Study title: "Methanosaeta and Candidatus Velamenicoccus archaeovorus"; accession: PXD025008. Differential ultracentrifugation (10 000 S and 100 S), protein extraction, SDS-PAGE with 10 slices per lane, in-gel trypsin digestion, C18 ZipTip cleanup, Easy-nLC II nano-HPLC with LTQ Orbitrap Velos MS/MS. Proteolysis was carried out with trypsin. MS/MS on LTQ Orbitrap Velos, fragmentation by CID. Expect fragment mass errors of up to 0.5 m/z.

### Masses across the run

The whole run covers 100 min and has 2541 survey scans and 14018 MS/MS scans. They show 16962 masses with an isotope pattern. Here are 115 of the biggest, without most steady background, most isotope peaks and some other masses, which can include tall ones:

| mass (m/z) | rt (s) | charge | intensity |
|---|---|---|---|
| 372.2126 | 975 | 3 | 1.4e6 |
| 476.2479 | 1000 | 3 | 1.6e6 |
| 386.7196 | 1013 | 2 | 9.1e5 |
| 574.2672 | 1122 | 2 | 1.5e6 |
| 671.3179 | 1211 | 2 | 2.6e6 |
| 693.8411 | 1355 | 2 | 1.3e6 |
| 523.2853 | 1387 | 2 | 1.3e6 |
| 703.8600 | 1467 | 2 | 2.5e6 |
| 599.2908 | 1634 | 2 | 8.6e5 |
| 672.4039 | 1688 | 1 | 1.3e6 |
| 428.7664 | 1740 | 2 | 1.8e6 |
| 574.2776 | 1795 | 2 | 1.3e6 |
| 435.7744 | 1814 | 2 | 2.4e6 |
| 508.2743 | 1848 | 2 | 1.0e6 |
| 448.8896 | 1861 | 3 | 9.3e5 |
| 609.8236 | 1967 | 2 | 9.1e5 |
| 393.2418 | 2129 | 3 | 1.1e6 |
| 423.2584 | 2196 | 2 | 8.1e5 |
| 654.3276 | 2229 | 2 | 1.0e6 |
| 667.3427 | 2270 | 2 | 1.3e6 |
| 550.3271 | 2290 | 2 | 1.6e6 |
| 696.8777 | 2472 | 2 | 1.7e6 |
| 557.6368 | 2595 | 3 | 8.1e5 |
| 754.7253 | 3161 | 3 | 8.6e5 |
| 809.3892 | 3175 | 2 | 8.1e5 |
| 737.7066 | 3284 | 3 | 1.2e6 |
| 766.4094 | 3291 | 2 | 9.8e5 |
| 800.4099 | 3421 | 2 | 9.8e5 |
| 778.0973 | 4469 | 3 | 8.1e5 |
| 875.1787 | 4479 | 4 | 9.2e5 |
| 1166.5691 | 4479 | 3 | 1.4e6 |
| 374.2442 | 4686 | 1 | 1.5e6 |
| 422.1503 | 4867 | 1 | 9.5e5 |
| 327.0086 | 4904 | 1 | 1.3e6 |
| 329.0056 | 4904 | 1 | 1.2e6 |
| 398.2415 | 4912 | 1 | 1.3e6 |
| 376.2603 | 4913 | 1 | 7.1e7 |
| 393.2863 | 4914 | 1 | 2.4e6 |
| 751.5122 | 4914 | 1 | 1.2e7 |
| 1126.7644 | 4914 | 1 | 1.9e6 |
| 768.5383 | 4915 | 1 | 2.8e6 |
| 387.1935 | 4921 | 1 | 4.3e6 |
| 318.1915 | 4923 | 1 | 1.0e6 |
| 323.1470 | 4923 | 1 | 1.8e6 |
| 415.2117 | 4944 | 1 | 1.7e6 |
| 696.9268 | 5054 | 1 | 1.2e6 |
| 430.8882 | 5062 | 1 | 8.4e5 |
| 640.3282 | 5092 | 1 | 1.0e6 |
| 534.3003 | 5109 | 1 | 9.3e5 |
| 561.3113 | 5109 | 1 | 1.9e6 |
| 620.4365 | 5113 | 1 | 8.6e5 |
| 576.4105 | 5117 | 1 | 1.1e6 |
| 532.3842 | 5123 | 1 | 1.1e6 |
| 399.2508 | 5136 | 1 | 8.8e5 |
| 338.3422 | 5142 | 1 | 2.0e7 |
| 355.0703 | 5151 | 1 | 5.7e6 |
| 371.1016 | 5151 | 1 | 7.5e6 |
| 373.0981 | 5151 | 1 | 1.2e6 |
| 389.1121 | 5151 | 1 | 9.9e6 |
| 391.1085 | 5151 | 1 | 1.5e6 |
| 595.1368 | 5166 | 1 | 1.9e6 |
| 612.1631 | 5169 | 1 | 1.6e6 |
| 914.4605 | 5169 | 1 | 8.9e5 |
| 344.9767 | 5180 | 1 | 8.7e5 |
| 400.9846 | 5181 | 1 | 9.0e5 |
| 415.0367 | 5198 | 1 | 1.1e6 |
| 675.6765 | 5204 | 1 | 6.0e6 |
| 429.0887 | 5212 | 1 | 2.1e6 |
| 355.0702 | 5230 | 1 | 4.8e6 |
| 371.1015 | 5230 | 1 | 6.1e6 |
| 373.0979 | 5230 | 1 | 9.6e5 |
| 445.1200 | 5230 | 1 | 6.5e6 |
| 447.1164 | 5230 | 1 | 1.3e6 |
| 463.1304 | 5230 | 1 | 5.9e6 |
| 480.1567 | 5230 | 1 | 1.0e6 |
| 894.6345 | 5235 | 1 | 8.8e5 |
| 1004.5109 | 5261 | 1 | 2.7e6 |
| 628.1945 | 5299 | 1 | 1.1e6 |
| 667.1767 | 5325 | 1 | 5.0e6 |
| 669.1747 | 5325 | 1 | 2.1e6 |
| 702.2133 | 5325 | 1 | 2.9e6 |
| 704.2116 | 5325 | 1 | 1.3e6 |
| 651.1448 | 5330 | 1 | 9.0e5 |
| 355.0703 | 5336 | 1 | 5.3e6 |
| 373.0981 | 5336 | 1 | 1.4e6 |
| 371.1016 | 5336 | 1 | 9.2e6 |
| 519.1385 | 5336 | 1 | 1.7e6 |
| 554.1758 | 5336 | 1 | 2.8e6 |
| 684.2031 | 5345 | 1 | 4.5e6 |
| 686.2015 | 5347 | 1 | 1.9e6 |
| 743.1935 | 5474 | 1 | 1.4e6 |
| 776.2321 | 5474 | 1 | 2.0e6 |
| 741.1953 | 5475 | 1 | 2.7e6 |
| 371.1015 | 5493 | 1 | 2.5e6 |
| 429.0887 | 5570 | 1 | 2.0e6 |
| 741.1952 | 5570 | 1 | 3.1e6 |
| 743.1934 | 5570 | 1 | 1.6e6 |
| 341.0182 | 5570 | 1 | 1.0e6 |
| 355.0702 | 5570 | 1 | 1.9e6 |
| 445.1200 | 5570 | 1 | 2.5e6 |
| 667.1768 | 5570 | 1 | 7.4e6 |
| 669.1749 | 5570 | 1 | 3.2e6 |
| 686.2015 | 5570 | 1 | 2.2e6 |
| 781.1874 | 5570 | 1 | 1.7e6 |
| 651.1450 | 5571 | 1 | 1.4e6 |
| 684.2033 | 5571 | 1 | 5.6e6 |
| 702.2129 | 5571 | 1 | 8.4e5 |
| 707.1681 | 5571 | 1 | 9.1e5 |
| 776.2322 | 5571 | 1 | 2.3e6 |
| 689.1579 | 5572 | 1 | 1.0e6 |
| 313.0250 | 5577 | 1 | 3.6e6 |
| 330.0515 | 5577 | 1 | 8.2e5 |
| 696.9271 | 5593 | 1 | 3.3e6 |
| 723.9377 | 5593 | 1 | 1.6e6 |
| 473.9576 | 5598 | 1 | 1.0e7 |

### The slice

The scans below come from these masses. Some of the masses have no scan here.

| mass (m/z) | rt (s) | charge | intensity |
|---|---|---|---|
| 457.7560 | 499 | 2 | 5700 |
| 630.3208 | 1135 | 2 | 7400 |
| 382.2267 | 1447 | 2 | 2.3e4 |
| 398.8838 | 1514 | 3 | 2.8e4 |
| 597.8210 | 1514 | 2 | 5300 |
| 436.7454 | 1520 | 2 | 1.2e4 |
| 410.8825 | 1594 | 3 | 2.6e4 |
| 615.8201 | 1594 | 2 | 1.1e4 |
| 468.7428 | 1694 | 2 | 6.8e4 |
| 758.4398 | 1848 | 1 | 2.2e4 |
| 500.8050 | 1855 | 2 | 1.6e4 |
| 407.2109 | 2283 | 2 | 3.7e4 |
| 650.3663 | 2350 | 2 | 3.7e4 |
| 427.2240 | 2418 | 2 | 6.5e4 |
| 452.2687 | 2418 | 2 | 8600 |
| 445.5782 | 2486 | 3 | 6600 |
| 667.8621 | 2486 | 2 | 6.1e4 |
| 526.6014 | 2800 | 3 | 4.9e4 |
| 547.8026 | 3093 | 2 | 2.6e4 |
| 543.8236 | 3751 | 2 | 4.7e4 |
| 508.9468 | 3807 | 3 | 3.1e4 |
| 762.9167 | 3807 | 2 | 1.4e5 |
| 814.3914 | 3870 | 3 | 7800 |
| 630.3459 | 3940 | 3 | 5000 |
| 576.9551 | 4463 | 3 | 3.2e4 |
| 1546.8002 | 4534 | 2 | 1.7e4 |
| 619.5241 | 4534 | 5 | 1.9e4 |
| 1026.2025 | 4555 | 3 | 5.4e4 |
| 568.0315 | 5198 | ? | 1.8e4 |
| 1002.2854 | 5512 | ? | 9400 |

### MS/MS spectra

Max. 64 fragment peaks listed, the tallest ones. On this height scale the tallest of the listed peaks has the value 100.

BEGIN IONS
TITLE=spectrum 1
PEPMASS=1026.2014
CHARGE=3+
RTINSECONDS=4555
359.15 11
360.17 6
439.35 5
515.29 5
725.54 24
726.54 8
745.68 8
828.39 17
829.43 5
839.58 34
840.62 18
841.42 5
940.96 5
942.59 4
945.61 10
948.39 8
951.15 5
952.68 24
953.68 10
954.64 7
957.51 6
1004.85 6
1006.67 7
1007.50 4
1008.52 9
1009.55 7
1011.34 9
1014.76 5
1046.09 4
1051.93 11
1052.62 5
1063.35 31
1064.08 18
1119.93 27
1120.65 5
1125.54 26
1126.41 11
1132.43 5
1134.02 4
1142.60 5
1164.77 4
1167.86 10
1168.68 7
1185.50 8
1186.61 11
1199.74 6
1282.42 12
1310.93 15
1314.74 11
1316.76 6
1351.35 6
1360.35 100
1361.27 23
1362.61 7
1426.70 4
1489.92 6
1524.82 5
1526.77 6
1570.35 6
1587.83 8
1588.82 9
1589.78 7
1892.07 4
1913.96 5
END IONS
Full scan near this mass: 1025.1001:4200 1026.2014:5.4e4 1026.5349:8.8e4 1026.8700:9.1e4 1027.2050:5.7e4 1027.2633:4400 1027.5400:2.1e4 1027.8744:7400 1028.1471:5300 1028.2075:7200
Fragment matches:
mz,ion
359.15,y3
515.29,y5
725.54,y7
726.54,y7 13C
745.68,y14²⁺
828.39,b7
829.43,b7 13C
839.58,y8
840.62,y8 13C
952.68,y9
953.68,y9 13C
1063.35,b19²⁺
1119.93,b20²⁺
1125.54,y21²⁺
1164.77,y11
1167.86,b21-H2O²⁺
1314.74,b11
1489.92,y14
1587.83,b14
1588.82,b14 13C
1892.07,y18
Candidate: ILPEEDMPFLEDGTPVELVLNPLGVPSR, probability 90%

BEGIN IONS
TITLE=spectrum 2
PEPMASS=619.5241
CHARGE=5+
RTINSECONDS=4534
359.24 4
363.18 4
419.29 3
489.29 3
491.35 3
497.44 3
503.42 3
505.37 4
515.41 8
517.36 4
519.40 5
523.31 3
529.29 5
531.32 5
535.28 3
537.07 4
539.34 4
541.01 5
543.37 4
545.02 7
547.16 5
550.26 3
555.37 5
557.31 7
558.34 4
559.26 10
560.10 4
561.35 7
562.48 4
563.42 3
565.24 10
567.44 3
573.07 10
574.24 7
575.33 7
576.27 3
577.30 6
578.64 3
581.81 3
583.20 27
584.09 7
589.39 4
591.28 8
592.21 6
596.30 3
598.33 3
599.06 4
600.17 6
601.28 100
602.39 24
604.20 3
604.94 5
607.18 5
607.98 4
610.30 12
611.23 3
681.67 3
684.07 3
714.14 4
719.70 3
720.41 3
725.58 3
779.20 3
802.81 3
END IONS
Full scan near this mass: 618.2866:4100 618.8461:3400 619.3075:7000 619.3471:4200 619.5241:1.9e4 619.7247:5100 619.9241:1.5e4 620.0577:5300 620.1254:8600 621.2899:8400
Fragment matches: nothing assigned
Candidate: unidentified

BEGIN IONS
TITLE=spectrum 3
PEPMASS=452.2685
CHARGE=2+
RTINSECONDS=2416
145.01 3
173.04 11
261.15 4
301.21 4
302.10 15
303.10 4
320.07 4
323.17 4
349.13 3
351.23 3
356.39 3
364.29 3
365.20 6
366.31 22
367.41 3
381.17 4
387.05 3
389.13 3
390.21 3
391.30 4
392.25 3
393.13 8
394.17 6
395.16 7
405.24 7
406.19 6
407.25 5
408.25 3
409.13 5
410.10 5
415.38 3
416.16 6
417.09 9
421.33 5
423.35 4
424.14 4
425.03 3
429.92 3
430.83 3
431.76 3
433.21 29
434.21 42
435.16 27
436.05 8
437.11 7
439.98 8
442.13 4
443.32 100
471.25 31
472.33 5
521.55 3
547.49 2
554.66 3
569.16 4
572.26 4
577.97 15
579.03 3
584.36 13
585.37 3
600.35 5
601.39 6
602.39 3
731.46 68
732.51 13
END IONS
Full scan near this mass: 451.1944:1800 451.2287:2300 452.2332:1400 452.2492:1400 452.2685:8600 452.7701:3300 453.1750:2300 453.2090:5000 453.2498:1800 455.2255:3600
Fragment matches:
mz,ion
145.01,a2
173.04,b2
261.15,y2
302.10,b3-H2O
320.07,b3
366.31,y6²⁺
417.09,y7²⁺
433.21,b4
443.32,prec-H2O²⁺
471.25,y4
472.33,y4 13C
584.36,y5
585.37,y5 13C
731.46,y6
732.51,y6 13C
Candidate: ATFLPLNK, probability 99%

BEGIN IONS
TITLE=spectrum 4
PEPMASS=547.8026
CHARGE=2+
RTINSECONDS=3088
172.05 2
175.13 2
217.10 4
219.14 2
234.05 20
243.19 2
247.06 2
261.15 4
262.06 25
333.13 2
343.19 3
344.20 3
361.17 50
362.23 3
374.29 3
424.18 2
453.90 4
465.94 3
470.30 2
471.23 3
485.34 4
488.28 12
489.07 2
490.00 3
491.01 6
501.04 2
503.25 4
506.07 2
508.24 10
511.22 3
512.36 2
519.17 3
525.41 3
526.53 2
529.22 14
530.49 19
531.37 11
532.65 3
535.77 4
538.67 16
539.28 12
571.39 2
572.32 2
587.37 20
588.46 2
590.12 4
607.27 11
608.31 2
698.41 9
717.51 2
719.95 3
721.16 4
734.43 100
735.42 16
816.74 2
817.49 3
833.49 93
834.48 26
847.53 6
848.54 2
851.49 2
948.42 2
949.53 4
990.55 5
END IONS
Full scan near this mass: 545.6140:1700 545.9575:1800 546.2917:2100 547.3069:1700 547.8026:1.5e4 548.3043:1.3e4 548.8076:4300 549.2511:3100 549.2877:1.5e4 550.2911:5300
Fragment matches:
mz,ion
234.05,a2
243.19,y2-H2O
261.15,y2
262.06,b2
333.13,a3
343.19,b3-H2O
361.17,b3
362.23,b3 13C
374.29,y3
470.30,y4-H2O
471.23,y4-NH3
488.28,y4
508.24,b4
538.67,prec-H2O²⁺
587.37,y5
588.46,y5 13C
607.27,b5
608.31,b5 13C
734.43,y6
735.42,y6 13C
817.49,b7-NH3
833.49,y7
834.48,b7
948.42,b8
Candidate: NFVFVNLNK, probability 99%

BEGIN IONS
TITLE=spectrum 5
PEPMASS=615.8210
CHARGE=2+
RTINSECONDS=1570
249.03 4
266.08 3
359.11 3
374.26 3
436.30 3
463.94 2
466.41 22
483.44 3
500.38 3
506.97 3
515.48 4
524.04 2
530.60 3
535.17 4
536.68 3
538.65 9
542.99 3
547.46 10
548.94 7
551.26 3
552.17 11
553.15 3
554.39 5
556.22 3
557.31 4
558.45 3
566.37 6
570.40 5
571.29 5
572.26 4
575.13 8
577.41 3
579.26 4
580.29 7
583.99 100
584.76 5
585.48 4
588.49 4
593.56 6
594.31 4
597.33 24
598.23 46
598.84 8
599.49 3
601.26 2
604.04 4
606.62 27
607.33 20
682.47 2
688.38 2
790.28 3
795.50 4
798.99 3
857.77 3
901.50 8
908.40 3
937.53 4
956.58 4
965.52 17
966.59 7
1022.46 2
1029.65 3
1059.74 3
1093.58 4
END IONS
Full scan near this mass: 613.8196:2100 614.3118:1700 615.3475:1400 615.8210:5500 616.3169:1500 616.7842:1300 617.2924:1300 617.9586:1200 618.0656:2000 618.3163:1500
Fragment matches:
mz,ion
249.03,b2-NH3
266.08,b2
436.30,b4
535.17,y4
547.46,y9²⁺
606.62,prec-H2O²⁺
795.50,y6
908.40,y7
956.58,b8
965.52,y8
966.59,y8 13C
1093.58,y9
Candidate: HQGLLM[Oxidation]M[Oxidation]IQK, probability 99%

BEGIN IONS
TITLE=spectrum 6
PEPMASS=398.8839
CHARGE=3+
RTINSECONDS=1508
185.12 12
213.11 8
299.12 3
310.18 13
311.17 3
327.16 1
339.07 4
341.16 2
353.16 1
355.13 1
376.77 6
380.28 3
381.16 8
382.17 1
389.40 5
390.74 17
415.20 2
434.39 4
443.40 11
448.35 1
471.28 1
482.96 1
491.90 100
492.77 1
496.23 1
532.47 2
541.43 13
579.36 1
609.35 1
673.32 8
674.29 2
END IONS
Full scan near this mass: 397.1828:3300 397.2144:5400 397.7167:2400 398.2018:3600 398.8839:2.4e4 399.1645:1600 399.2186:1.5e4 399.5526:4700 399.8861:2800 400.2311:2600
Fragment matches:
mz,ion
185.12,a2
213.11,b2
310.18,y2
376.77,b7-H2O²⁺
390.74,y6²⁺
415.20,b4
434.39,b8-H2O²⁺
443.40,b8²⁺
491.90,y8²⁺
541.43,y9²⁺
Candidate: LVSDNKLDYK, probability 99%

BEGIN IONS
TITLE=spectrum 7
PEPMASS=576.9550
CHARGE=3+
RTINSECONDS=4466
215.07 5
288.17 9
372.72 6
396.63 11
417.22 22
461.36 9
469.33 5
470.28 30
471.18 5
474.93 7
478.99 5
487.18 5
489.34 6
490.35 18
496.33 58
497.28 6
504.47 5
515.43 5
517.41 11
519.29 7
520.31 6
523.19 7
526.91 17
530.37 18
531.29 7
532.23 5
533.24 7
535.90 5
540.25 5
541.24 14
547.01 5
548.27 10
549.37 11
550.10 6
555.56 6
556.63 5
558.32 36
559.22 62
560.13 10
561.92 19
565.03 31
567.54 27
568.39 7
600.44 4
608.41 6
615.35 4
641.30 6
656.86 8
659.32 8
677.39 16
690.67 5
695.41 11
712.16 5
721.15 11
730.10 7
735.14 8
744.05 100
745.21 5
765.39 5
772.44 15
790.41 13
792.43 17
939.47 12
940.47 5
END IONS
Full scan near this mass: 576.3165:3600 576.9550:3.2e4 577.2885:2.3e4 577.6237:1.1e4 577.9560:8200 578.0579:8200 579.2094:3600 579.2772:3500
Fragment matches:
mz,ion
215.07,a2
288.17,y2
396.63,y6²⁺
417.22,y3
461.36,y7-H2O²⁺
469.33,b8²⁺
470.28,y7²⁺
496.33,b5-H2O
497.28,b5-H2O 13C
526.91,y8²⁺ or b9²⁺
530.37,y4
531.29,y4 13C
608.41,y9²⁺
656.86,b11²⁺
677.39,y5
695.41,y11²⁺
744.05,y12²⁺
772.44,b7-H2O
790.41,b7
792.43,y6
939.47,y7
940.47,y7 13C
Candidate: ELPSSYIFDM[Oxidation]LELR, probability 99%

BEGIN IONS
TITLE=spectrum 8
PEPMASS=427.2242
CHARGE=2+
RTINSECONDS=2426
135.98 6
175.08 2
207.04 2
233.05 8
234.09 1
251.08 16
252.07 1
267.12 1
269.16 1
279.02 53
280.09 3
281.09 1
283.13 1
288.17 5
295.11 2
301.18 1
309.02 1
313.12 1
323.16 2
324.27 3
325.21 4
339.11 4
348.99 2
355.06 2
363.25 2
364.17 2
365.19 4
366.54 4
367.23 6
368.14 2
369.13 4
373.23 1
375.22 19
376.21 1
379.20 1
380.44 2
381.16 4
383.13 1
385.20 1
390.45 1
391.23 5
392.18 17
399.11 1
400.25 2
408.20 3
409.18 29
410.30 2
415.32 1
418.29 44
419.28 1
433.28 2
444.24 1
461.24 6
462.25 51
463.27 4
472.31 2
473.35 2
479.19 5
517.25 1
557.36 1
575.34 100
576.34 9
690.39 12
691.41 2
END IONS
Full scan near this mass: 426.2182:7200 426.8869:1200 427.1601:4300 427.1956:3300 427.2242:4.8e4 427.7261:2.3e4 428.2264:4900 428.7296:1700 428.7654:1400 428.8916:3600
Fragment matches:
mz,ion
251.08,a2
279.02,b2
288.17,y2
364.17,a3
375.22,y3
376.21,y3 13C
392.18,b3
418.29,prec-H2O²⁺
461.24,b4-H2O
462.25,y4
463.27,y4 13C
479.19,b4
575.34,y5
576.34,y5 13C
690.39,y6
691.41,y6 13C
Candidate: YDLSSLR, probability 85%; YDLSSIR, probability 10%
I/L variants: identical fragment masses.

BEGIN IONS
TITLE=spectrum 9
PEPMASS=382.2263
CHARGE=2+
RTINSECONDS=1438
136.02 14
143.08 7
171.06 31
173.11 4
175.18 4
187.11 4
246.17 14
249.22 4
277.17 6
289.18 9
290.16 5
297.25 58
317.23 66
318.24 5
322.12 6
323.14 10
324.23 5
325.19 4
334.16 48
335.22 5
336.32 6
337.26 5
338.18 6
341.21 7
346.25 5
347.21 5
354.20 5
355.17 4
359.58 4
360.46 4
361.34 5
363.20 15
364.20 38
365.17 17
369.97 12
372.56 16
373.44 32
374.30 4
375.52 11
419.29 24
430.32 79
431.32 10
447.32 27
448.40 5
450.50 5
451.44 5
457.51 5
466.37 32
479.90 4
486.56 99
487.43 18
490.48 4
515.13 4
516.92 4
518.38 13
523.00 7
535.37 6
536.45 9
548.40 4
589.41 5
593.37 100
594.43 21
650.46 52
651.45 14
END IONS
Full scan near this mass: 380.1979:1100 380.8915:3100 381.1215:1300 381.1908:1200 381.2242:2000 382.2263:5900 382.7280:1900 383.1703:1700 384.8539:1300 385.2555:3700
Fragment matches:
mz,ion
136.02,imm. Y
143.08,a2
171.06,b2
175.18,y1
246.17,y2
297.25,y5²⁺
317.23,y3
334.16,b3
373.44,prec-H2O²⁺
419.29,a4
430.32,y4
431.32,y4 13C
447.32,b4
448.40,b4 13C
518.38,b5
589.41,b6
593.37,y5
594.43,y5 13C
650.46,y6
651.45,y6 13C
Candidate: LGYLAAR, probability 99%

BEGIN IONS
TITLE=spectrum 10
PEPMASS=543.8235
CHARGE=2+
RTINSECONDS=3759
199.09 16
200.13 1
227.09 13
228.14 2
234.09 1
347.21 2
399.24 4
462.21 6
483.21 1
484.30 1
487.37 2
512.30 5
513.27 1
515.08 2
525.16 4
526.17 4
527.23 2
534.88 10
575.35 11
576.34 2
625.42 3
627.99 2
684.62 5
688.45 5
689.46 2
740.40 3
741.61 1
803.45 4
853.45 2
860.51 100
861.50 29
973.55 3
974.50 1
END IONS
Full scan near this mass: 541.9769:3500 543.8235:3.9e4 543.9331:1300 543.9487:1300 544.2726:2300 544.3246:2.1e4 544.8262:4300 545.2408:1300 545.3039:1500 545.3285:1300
Fragment matches:
mz,ion
199.09,a2
227.09,b2
347.21,y3
399.24,b4
462.21,y4
487.37,y9²⁺
512.30,b5
513.27,b5 13C
534.88,prec-H2O²⁺
575.35,y5
576.34,y5 13C
625.42,b6
688.45,y6
689.46,y6 13C
740.40,b7
803.45,y7
853.45,b8
860.51,y8
861.50,y8 13C
973.55,y9
974.50,y9 13C
Candidate: LIGDILDISK, probability 99%

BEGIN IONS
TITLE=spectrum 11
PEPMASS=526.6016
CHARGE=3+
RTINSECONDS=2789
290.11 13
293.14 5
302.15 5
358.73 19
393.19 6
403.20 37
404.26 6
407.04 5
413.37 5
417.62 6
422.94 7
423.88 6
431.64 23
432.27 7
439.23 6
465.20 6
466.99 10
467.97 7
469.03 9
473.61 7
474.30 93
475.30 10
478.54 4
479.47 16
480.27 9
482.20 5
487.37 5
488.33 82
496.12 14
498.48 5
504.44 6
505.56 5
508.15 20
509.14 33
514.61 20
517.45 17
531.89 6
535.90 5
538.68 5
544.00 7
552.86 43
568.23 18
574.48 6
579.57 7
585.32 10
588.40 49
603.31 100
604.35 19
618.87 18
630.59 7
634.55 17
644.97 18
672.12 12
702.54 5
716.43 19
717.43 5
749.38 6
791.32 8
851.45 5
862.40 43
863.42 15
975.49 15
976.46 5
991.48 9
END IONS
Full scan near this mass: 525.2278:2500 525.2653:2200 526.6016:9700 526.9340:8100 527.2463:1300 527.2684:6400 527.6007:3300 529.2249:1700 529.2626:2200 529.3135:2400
Fragment matches:
mz,ion
290.11,y2
302.15,y5²⁺
358.73,y6²⁺
403.20,y3
404.26,y3 13C
431.64,b7²⁺
474.30,y4
475.30,y4 13C
479.47,b8-H2O²⁺
488.33,b8²⁺
552.86,b9²⁺
585.32,y5-H2O
588.40,b10²⁺
603.31,y5
604.35,y5 13C
644.97,b11²⁺
702.54,b12²⁺
716.43,y6
717.43,y6 13C
791.32,b6
862.40,b7
863.42,b7 13C
975.49,b8
976.46,b8 13C
Candidate: LNRYDEAIEALDR, probability 99%

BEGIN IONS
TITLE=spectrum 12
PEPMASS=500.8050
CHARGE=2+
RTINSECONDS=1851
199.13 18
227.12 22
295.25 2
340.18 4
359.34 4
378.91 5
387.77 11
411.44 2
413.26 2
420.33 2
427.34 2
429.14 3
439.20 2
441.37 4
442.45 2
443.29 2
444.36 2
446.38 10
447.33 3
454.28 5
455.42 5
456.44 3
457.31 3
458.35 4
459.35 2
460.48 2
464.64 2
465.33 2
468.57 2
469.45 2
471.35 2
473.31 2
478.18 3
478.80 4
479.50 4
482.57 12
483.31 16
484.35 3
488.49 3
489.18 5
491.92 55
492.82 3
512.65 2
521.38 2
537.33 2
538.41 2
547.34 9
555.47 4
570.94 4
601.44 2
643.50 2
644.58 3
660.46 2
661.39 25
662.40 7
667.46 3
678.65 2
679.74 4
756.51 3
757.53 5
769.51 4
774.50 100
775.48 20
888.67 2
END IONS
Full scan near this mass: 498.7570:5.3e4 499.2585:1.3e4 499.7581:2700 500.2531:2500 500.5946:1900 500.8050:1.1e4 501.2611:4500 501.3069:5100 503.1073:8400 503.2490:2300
Fragment matches:
mz,ion
199.13,a2
227.12,b2
340.18,b3
387.77,y7²⁺
446.38,y4
447.33,y4 13C
454.28,b4
491.92,prec-H2O²⁺
547.34,y5
555.47,b5
661.39,y6
662.40,y6 13C
756.51,y7-H2O
757.53,y7-NH3
774.50,y7
775.48,y7 13C
Candidate: LIINTPTTK, probability 99%

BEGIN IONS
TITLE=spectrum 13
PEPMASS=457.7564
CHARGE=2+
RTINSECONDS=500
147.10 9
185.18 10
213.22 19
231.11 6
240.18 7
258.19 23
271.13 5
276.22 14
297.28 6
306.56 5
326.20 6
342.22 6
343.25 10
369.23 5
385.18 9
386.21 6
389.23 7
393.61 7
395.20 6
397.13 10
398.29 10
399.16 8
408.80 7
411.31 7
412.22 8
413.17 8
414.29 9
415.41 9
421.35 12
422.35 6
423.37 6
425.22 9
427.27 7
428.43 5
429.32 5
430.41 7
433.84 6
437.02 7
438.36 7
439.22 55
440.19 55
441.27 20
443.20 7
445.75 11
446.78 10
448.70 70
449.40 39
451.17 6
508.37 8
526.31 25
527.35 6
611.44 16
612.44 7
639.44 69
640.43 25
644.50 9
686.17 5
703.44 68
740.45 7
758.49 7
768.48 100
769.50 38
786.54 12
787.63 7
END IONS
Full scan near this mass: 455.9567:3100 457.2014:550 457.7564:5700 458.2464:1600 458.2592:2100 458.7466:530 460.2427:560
Fragment matches:
mz,ion
147.10,y1
258.19,y2-H2O
271.13,b2
276.22,y2
389.23,y3
411.31,a4
421.35,b4-H2O
439.22,b4
448.70,prec-H2O²⁺
508.37,b5-H2O
526.31,b5
527.35,b5 13C
611.44,a6
639.44,b6
640.43,b6 13C
644.50,y6
758.49,y7
768.48,b7
769.50,b7 13C
Candidate: RNPASIEK, probability 99%

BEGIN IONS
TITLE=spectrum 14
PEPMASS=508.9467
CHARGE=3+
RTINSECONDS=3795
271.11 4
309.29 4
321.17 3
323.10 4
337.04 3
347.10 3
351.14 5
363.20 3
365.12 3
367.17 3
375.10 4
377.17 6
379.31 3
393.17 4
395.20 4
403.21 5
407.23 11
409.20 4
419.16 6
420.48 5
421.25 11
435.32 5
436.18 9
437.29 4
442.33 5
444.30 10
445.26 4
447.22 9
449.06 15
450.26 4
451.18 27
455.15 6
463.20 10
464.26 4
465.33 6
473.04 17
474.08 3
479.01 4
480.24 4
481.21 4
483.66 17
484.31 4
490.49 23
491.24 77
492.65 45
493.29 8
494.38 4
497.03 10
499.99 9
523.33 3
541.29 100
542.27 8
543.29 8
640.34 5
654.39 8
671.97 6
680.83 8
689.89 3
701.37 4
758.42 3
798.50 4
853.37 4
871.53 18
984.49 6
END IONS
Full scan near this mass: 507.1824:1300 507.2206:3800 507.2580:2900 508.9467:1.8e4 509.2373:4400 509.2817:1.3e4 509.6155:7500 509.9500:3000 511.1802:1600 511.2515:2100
Fragment matches:
mz,ion
351.14,b8²⁺
436.18,b10²⁺
444.30,y4
445.26,y4 13C
492.65,b11²⁺
523.33,y5-H2O
541.29,y5
542.27,y5 13C
640.34,b14²⁺
654.39,y6
680.83,b15-H2O²⁺
689.89,b15²⁺
701.37,b8
758.42,b9
871.53,b10
984.49,b11
Candidate: DASAVVGTGLLPPTVQ, probability 90%

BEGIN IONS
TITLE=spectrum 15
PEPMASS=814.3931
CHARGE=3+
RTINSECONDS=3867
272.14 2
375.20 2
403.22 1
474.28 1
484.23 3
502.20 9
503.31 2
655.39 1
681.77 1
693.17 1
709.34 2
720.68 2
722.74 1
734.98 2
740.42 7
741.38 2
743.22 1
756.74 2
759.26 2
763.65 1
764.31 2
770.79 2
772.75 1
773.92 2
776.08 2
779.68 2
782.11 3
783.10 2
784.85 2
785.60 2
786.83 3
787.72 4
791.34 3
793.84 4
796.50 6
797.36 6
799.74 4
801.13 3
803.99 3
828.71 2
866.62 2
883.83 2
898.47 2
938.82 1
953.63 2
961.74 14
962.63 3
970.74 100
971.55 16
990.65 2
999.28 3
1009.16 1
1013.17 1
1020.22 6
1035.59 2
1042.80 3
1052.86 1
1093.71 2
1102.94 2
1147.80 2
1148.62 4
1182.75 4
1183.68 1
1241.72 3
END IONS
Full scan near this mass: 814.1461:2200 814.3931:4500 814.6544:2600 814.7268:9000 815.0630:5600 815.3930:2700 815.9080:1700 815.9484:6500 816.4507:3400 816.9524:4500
Fragment matches:
mz,ion
272.14,b3-H2O
484.23,b5-H2O
502.20,b5
503.31,b5 13C
740.42,y6
741.38,y6 13C
898.47,y8
961.74,y18-H2O²⁺
970.74,y18²⁺
1020.22,y19²⁺
1182.75,b12
1183.68,b12 13C
1241.72,y11-H2O
Candidate: SDSLVPANDPSVLFTSAGM[Oxidation]NQFK, probability 90%

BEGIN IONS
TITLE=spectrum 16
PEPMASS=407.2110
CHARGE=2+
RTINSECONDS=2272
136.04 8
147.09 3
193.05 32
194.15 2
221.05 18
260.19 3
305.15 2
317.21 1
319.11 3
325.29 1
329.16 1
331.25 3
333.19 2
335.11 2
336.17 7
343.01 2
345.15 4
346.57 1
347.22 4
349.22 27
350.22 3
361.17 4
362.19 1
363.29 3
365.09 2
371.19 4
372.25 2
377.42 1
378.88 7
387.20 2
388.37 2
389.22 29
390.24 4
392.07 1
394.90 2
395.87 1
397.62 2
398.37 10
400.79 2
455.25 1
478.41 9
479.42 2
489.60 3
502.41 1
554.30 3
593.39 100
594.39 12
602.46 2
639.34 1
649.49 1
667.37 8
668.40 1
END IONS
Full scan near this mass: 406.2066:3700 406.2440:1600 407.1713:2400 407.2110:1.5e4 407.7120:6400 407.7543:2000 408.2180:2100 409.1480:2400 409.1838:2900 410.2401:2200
Fragment matches:
mz,ion
136.04,imm. Y
147.09,y1
193.05,a2
221.05,b2
260.19,y2
319.11,b3-NH3
331.25,y3
336.17,b3
378.88,y6²⁺
398.37,prec-H2O²⁺
478.41,y4
479.42,y4 13C
554.30,b5
593.39,y5
594.39,y5 13C
667.37,b6
668.40,b6 13C
Candidate: GYDFAIK, probability 99%

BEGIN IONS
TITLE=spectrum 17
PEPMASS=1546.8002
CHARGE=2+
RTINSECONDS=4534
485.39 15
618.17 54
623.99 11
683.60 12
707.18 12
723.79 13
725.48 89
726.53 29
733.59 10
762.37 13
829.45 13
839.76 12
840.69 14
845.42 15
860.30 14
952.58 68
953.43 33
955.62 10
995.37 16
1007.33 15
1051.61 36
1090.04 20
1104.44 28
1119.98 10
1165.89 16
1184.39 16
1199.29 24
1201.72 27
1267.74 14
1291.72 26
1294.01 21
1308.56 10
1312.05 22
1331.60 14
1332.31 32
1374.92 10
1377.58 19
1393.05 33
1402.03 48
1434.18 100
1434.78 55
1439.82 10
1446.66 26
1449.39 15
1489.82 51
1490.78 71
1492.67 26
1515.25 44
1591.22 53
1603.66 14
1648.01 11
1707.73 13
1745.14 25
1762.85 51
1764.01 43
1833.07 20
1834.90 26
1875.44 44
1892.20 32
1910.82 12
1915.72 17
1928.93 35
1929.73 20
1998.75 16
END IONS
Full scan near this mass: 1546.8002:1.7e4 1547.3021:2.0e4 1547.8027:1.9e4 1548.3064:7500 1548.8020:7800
Against scan 1, the neutral mass is about 16.00 Da heavier. Shared peaks include that scan's y7, y8, y9, y14 and y18. Moved by the same mass: that scan's b14 to 1603.66.
Fragment matches:
mz,ion
725.48,y7
726.53,y7 13C
839.76,y8
952.58,y9
953.43,y9 13C
1051.61,y10
1201.72,b10
1294.01,y12
1374.92,y13-H2O
1393.05,y13
1434.18,y26²⁺
1489.82,y14
1591.22,y15
1603.66,b14
1648.01,y16
1762.85,y17
1764.01,y17 13C
1892.20,y18
1910.82,b17-H2O
1928.93,b17
1929.73,b17 13C
Candidate: ILPEEDM[Oxidation]PFLEDGTPVELVLNPLGVPSR, probability 90%

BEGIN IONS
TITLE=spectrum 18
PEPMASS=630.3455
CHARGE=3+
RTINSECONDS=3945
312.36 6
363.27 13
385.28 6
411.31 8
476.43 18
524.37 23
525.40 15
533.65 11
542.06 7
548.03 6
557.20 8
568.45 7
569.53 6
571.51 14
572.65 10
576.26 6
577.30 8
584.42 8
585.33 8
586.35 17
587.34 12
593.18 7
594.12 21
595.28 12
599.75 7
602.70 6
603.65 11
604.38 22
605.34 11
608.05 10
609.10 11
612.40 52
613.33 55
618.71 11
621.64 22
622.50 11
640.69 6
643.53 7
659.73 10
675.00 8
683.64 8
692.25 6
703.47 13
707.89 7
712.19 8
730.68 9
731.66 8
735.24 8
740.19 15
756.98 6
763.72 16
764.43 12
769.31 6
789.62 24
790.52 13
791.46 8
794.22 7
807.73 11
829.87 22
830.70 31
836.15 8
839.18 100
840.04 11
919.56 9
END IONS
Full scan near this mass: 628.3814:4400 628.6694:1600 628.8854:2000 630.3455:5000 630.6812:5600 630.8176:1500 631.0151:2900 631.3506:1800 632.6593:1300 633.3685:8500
Fragment matches:
mz,ion
312.36,b3
363.27,y3
411.31,b4
476.43,y4
524.37,b5
577.30,y10²⁺
586.35,y5-H2O
594.12,b11²⁺
604.38,y5
605.34,y5 13C
643.53,b12²⁺
683.64,y12²⁺
703.47,y6
740.19,y13²⁺
789.62,y14²⁺
790.52,y7
791.46,y7 13C
807.73,b15²⁺
839.18,y15²⁺
919.56,y8
Candidate: IVVVIDPSFESVQLSEK, probability 99%

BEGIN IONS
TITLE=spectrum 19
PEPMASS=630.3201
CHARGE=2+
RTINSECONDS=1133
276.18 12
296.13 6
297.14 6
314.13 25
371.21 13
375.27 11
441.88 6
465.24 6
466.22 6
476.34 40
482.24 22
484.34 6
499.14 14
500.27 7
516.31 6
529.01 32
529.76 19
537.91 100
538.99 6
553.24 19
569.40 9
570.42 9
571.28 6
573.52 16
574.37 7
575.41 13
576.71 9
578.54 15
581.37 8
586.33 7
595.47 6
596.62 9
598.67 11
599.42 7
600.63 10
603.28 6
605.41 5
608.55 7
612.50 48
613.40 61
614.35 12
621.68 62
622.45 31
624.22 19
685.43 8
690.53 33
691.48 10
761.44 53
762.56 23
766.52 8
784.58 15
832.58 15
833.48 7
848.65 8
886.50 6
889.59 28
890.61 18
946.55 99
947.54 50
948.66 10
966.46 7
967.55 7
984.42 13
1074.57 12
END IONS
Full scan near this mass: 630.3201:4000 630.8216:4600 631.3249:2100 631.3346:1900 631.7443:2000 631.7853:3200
Fragment matches:
mz,ion
276.18,y2
296.13,b3-H2O
314.13,b3
371.21,b4
375.27,y3
476.34,y4
482.24,b6-NH3
499.14,b6
537.91,y11²⁺
553.24,b7-NH3
570.42,b7
573.52,y12²⁺
575.41,y5
621.68,prec-H2O²⁺
685.43,b8
690.53,y6
691.48,y6 13C
761.44,y7
762.56,y7 13C
766.52,b9-H2O
784.58,b9
832.58,y8
833.48,y8 13C
889.59,y9
890.61,y9 13C
946.55,y10
947.54,y10 13C
966.46,b11-H2O
967.55,b11-NH3
984.42,b11
1074.57,y11
Candidate: NAQGGAADVTVTR, probability 99%

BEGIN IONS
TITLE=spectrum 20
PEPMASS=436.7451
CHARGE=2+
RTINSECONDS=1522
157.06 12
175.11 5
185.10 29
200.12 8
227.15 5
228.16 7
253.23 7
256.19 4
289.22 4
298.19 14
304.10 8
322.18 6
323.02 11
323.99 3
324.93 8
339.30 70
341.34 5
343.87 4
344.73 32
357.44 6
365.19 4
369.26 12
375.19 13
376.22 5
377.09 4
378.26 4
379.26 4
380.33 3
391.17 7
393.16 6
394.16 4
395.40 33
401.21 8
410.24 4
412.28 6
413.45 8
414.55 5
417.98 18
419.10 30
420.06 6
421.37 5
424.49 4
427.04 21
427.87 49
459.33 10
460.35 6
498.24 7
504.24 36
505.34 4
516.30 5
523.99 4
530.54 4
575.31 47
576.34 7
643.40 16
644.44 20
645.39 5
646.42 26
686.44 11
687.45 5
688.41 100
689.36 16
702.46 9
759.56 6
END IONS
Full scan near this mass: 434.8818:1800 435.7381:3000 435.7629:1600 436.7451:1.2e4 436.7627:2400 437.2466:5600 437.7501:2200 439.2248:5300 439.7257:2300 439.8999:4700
Fragment matches:
mz,ion
157.06,y1-H2O or a2
175.11,y1
185.10,b2
298.19,b3
304.10,y2
344.73,y6²⁺
369.26,b4
375.19,y3
427.87,prec-H2O²⁺
498.24,b5
504.24,y4
505.34,y4 13C
575.31,y5
576.34,y5 13C
688.41,y6
689.36,y6 13C
Candidate: LALAEAER, probability 99%

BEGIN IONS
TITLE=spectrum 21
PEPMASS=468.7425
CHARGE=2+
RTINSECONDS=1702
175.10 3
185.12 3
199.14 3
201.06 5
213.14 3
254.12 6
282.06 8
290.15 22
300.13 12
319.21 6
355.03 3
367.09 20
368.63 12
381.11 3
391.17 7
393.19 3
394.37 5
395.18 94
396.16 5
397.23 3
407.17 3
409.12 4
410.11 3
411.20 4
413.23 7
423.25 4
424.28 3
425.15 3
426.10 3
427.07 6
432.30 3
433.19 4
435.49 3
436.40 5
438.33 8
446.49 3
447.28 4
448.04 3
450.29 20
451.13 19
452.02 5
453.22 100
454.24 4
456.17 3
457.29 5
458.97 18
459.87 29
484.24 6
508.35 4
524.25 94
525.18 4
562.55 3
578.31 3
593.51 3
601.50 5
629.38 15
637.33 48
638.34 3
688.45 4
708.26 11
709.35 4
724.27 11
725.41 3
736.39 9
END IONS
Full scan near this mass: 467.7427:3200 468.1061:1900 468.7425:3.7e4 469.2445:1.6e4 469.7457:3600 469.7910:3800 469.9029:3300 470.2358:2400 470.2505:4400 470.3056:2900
Fragment matches:
mz,ion
175.10,y1
201.06,b2
282.06,b3-H2O
290.15,y2
300.13,b3
368.63,y6²⁺
395.18,b4-H2O
396.16,b4-H2O 13C
413.23,b4
453.22,y3
454.24,y3 13C
459.87,prec-H2O²⁺
484.24,b5
524.25,y4
525.18,y4 13C
629.38,b6-H2O
637.33,y5
638.34,y5 13C
736.39,y6
Candidate: EAVLAYDR, probability 99%

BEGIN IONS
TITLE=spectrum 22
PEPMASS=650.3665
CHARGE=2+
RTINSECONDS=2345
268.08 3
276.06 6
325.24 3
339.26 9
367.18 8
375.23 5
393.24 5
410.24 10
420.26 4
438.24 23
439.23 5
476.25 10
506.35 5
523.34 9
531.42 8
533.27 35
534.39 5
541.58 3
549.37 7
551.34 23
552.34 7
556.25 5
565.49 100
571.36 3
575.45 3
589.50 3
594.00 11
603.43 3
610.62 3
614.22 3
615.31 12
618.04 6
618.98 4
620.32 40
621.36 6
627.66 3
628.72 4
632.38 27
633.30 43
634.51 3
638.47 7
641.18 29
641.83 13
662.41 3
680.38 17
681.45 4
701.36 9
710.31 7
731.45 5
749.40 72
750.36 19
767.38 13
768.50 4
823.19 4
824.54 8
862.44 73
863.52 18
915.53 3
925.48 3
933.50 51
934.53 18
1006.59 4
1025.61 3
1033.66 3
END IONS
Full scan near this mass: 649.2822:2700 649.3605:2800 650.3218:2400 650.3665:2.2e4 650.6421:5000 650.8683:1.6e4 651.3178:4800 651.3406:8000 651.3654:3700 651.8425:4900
Fragment matches:
mz,ion
268.08,b3
276.06,y2
339.26,a4
367.18,b4
375.23,y3
410.24,a5
420.26,b5-H2O
438.24,b5
439.23,b5 13C
476.25,y4
523.34,a6
533.27,y5
534.39,y5 13C
551.34,b6
552.34,b6 13C
565.49,y11²⁺
594.00,y12²⁺
620.32,y6
621.36,y6 13C
641.18,prec-H2O²⁺
662.41,b7-H2O
680.38,b7
681.45,b7 13C
749.40,y7
750.36,y7 13C
767.38,b8
768.50,b8 13C
824.54,b9
862.44,y8
863.52,y8 13C
915.53,y9-H2O
925.48,b10
933.50,y9
934.53,y9 13C
1006.59,b11-H2O
Candidate: LGPVALESGTVTR, probability 99%

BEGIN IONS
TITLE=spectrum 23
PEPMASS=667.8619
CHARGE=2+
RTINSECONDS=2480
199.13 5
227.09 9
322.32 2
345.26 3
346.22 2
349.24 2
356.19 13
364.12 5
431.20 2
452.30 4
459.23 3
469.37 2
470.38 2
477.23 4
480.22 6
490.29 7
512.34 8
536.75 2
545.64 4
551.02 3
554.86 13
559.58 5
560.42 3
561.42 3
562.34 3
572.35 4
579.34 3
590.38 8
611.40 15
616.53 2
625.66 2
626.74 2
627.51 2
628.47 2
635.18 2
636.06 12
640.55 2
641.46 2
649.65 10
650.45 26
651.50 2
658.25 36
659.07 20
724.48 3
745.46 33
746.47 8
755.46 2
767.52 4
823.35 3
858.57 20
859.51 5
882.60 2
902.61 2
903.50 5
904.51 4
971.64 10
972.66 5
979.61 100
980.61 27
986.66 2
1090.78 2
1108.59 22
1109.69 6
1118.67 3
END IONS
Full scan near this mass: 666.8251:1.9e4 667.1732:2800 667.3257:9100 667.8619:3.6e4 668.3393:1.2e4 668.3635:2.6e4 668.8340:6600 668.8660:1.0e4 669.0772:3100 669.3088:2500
Fragment matches:
mz,ion
199.13,a2
227.09,b2
349.24,y3
356.19,b3
490.29,y9²⁺
512.34,y4
554.86,y10²⁺
611.40,y5
724.48,b7
767.52,y7
823.35,b8
979.61,y9
980.61,y9 13C
1108.59,y10
1109.69,y10 13C
Candidate: LLEPDGVVYTTK, probability 99%

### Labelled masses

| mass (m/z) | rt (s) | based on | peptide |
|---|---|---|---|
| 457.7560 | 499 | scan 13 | RNPASIEK |
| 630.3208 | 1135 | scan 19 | NAQGGAADVTVTR |
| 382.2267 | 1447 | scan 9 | LGYLAAR |
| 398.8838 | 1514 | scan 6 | LVSDNKLDYK |
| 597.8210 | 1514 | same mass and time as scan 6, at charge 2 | LVSDNKLDYK |
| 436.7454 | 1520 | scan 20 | LALAEAER |
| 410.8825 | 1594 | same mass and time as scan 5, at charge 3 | HQGLLM[Oxidation]M[Oxidation]IQK |
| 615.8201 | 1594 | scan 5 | HQGLLM[Oxidation]M[Oxidation]IQK |
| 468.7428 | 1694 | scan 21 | EAVLAYDR |
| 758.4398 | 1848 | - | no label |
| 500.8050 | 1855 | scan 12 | LIINTPTTK |
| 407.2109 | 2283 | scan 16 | GYDFAIK |
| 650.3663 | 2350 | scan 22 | LGPVALESGTVTR |
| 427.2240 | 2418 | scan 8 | YDLSSLR |
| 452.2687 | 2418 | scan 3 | ATFLPLNK |
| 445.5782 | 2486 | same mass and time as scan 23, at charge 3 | LLEPDGVVYTTK |
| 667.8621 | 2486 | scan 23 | LLEPDGVVYTTK |
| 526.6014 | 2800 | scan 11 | LNRYDEAIEALDR |
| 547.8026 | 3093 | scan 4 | NFVFVNLNK |
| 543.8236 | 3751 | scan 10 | LIGDILDISK |
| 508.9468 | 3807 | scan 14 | DASAVVGTGLLPPTVQ |
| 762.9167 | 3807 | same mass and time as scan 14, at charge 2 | DASAVVGTGLLPPTVQ |
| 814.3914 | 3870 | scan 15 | SDSLVPANDPSVLFTSAGM[Oxidation]NQFK |
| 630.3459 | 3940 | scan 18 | IVVVIDPSFESVQLSEK |
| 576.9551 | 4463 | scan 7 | ELPSSYIFDM[Oxidation]LELR |
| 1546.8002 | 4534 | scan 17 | ILPEEDM[Oxidation]PFLEDGTPVELVLNPLGVPSR |
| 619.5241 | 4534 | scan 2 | no label |
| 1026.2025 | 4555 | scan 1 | ILPEEDMPFLEDGTPVELVLNPLGVPSR |
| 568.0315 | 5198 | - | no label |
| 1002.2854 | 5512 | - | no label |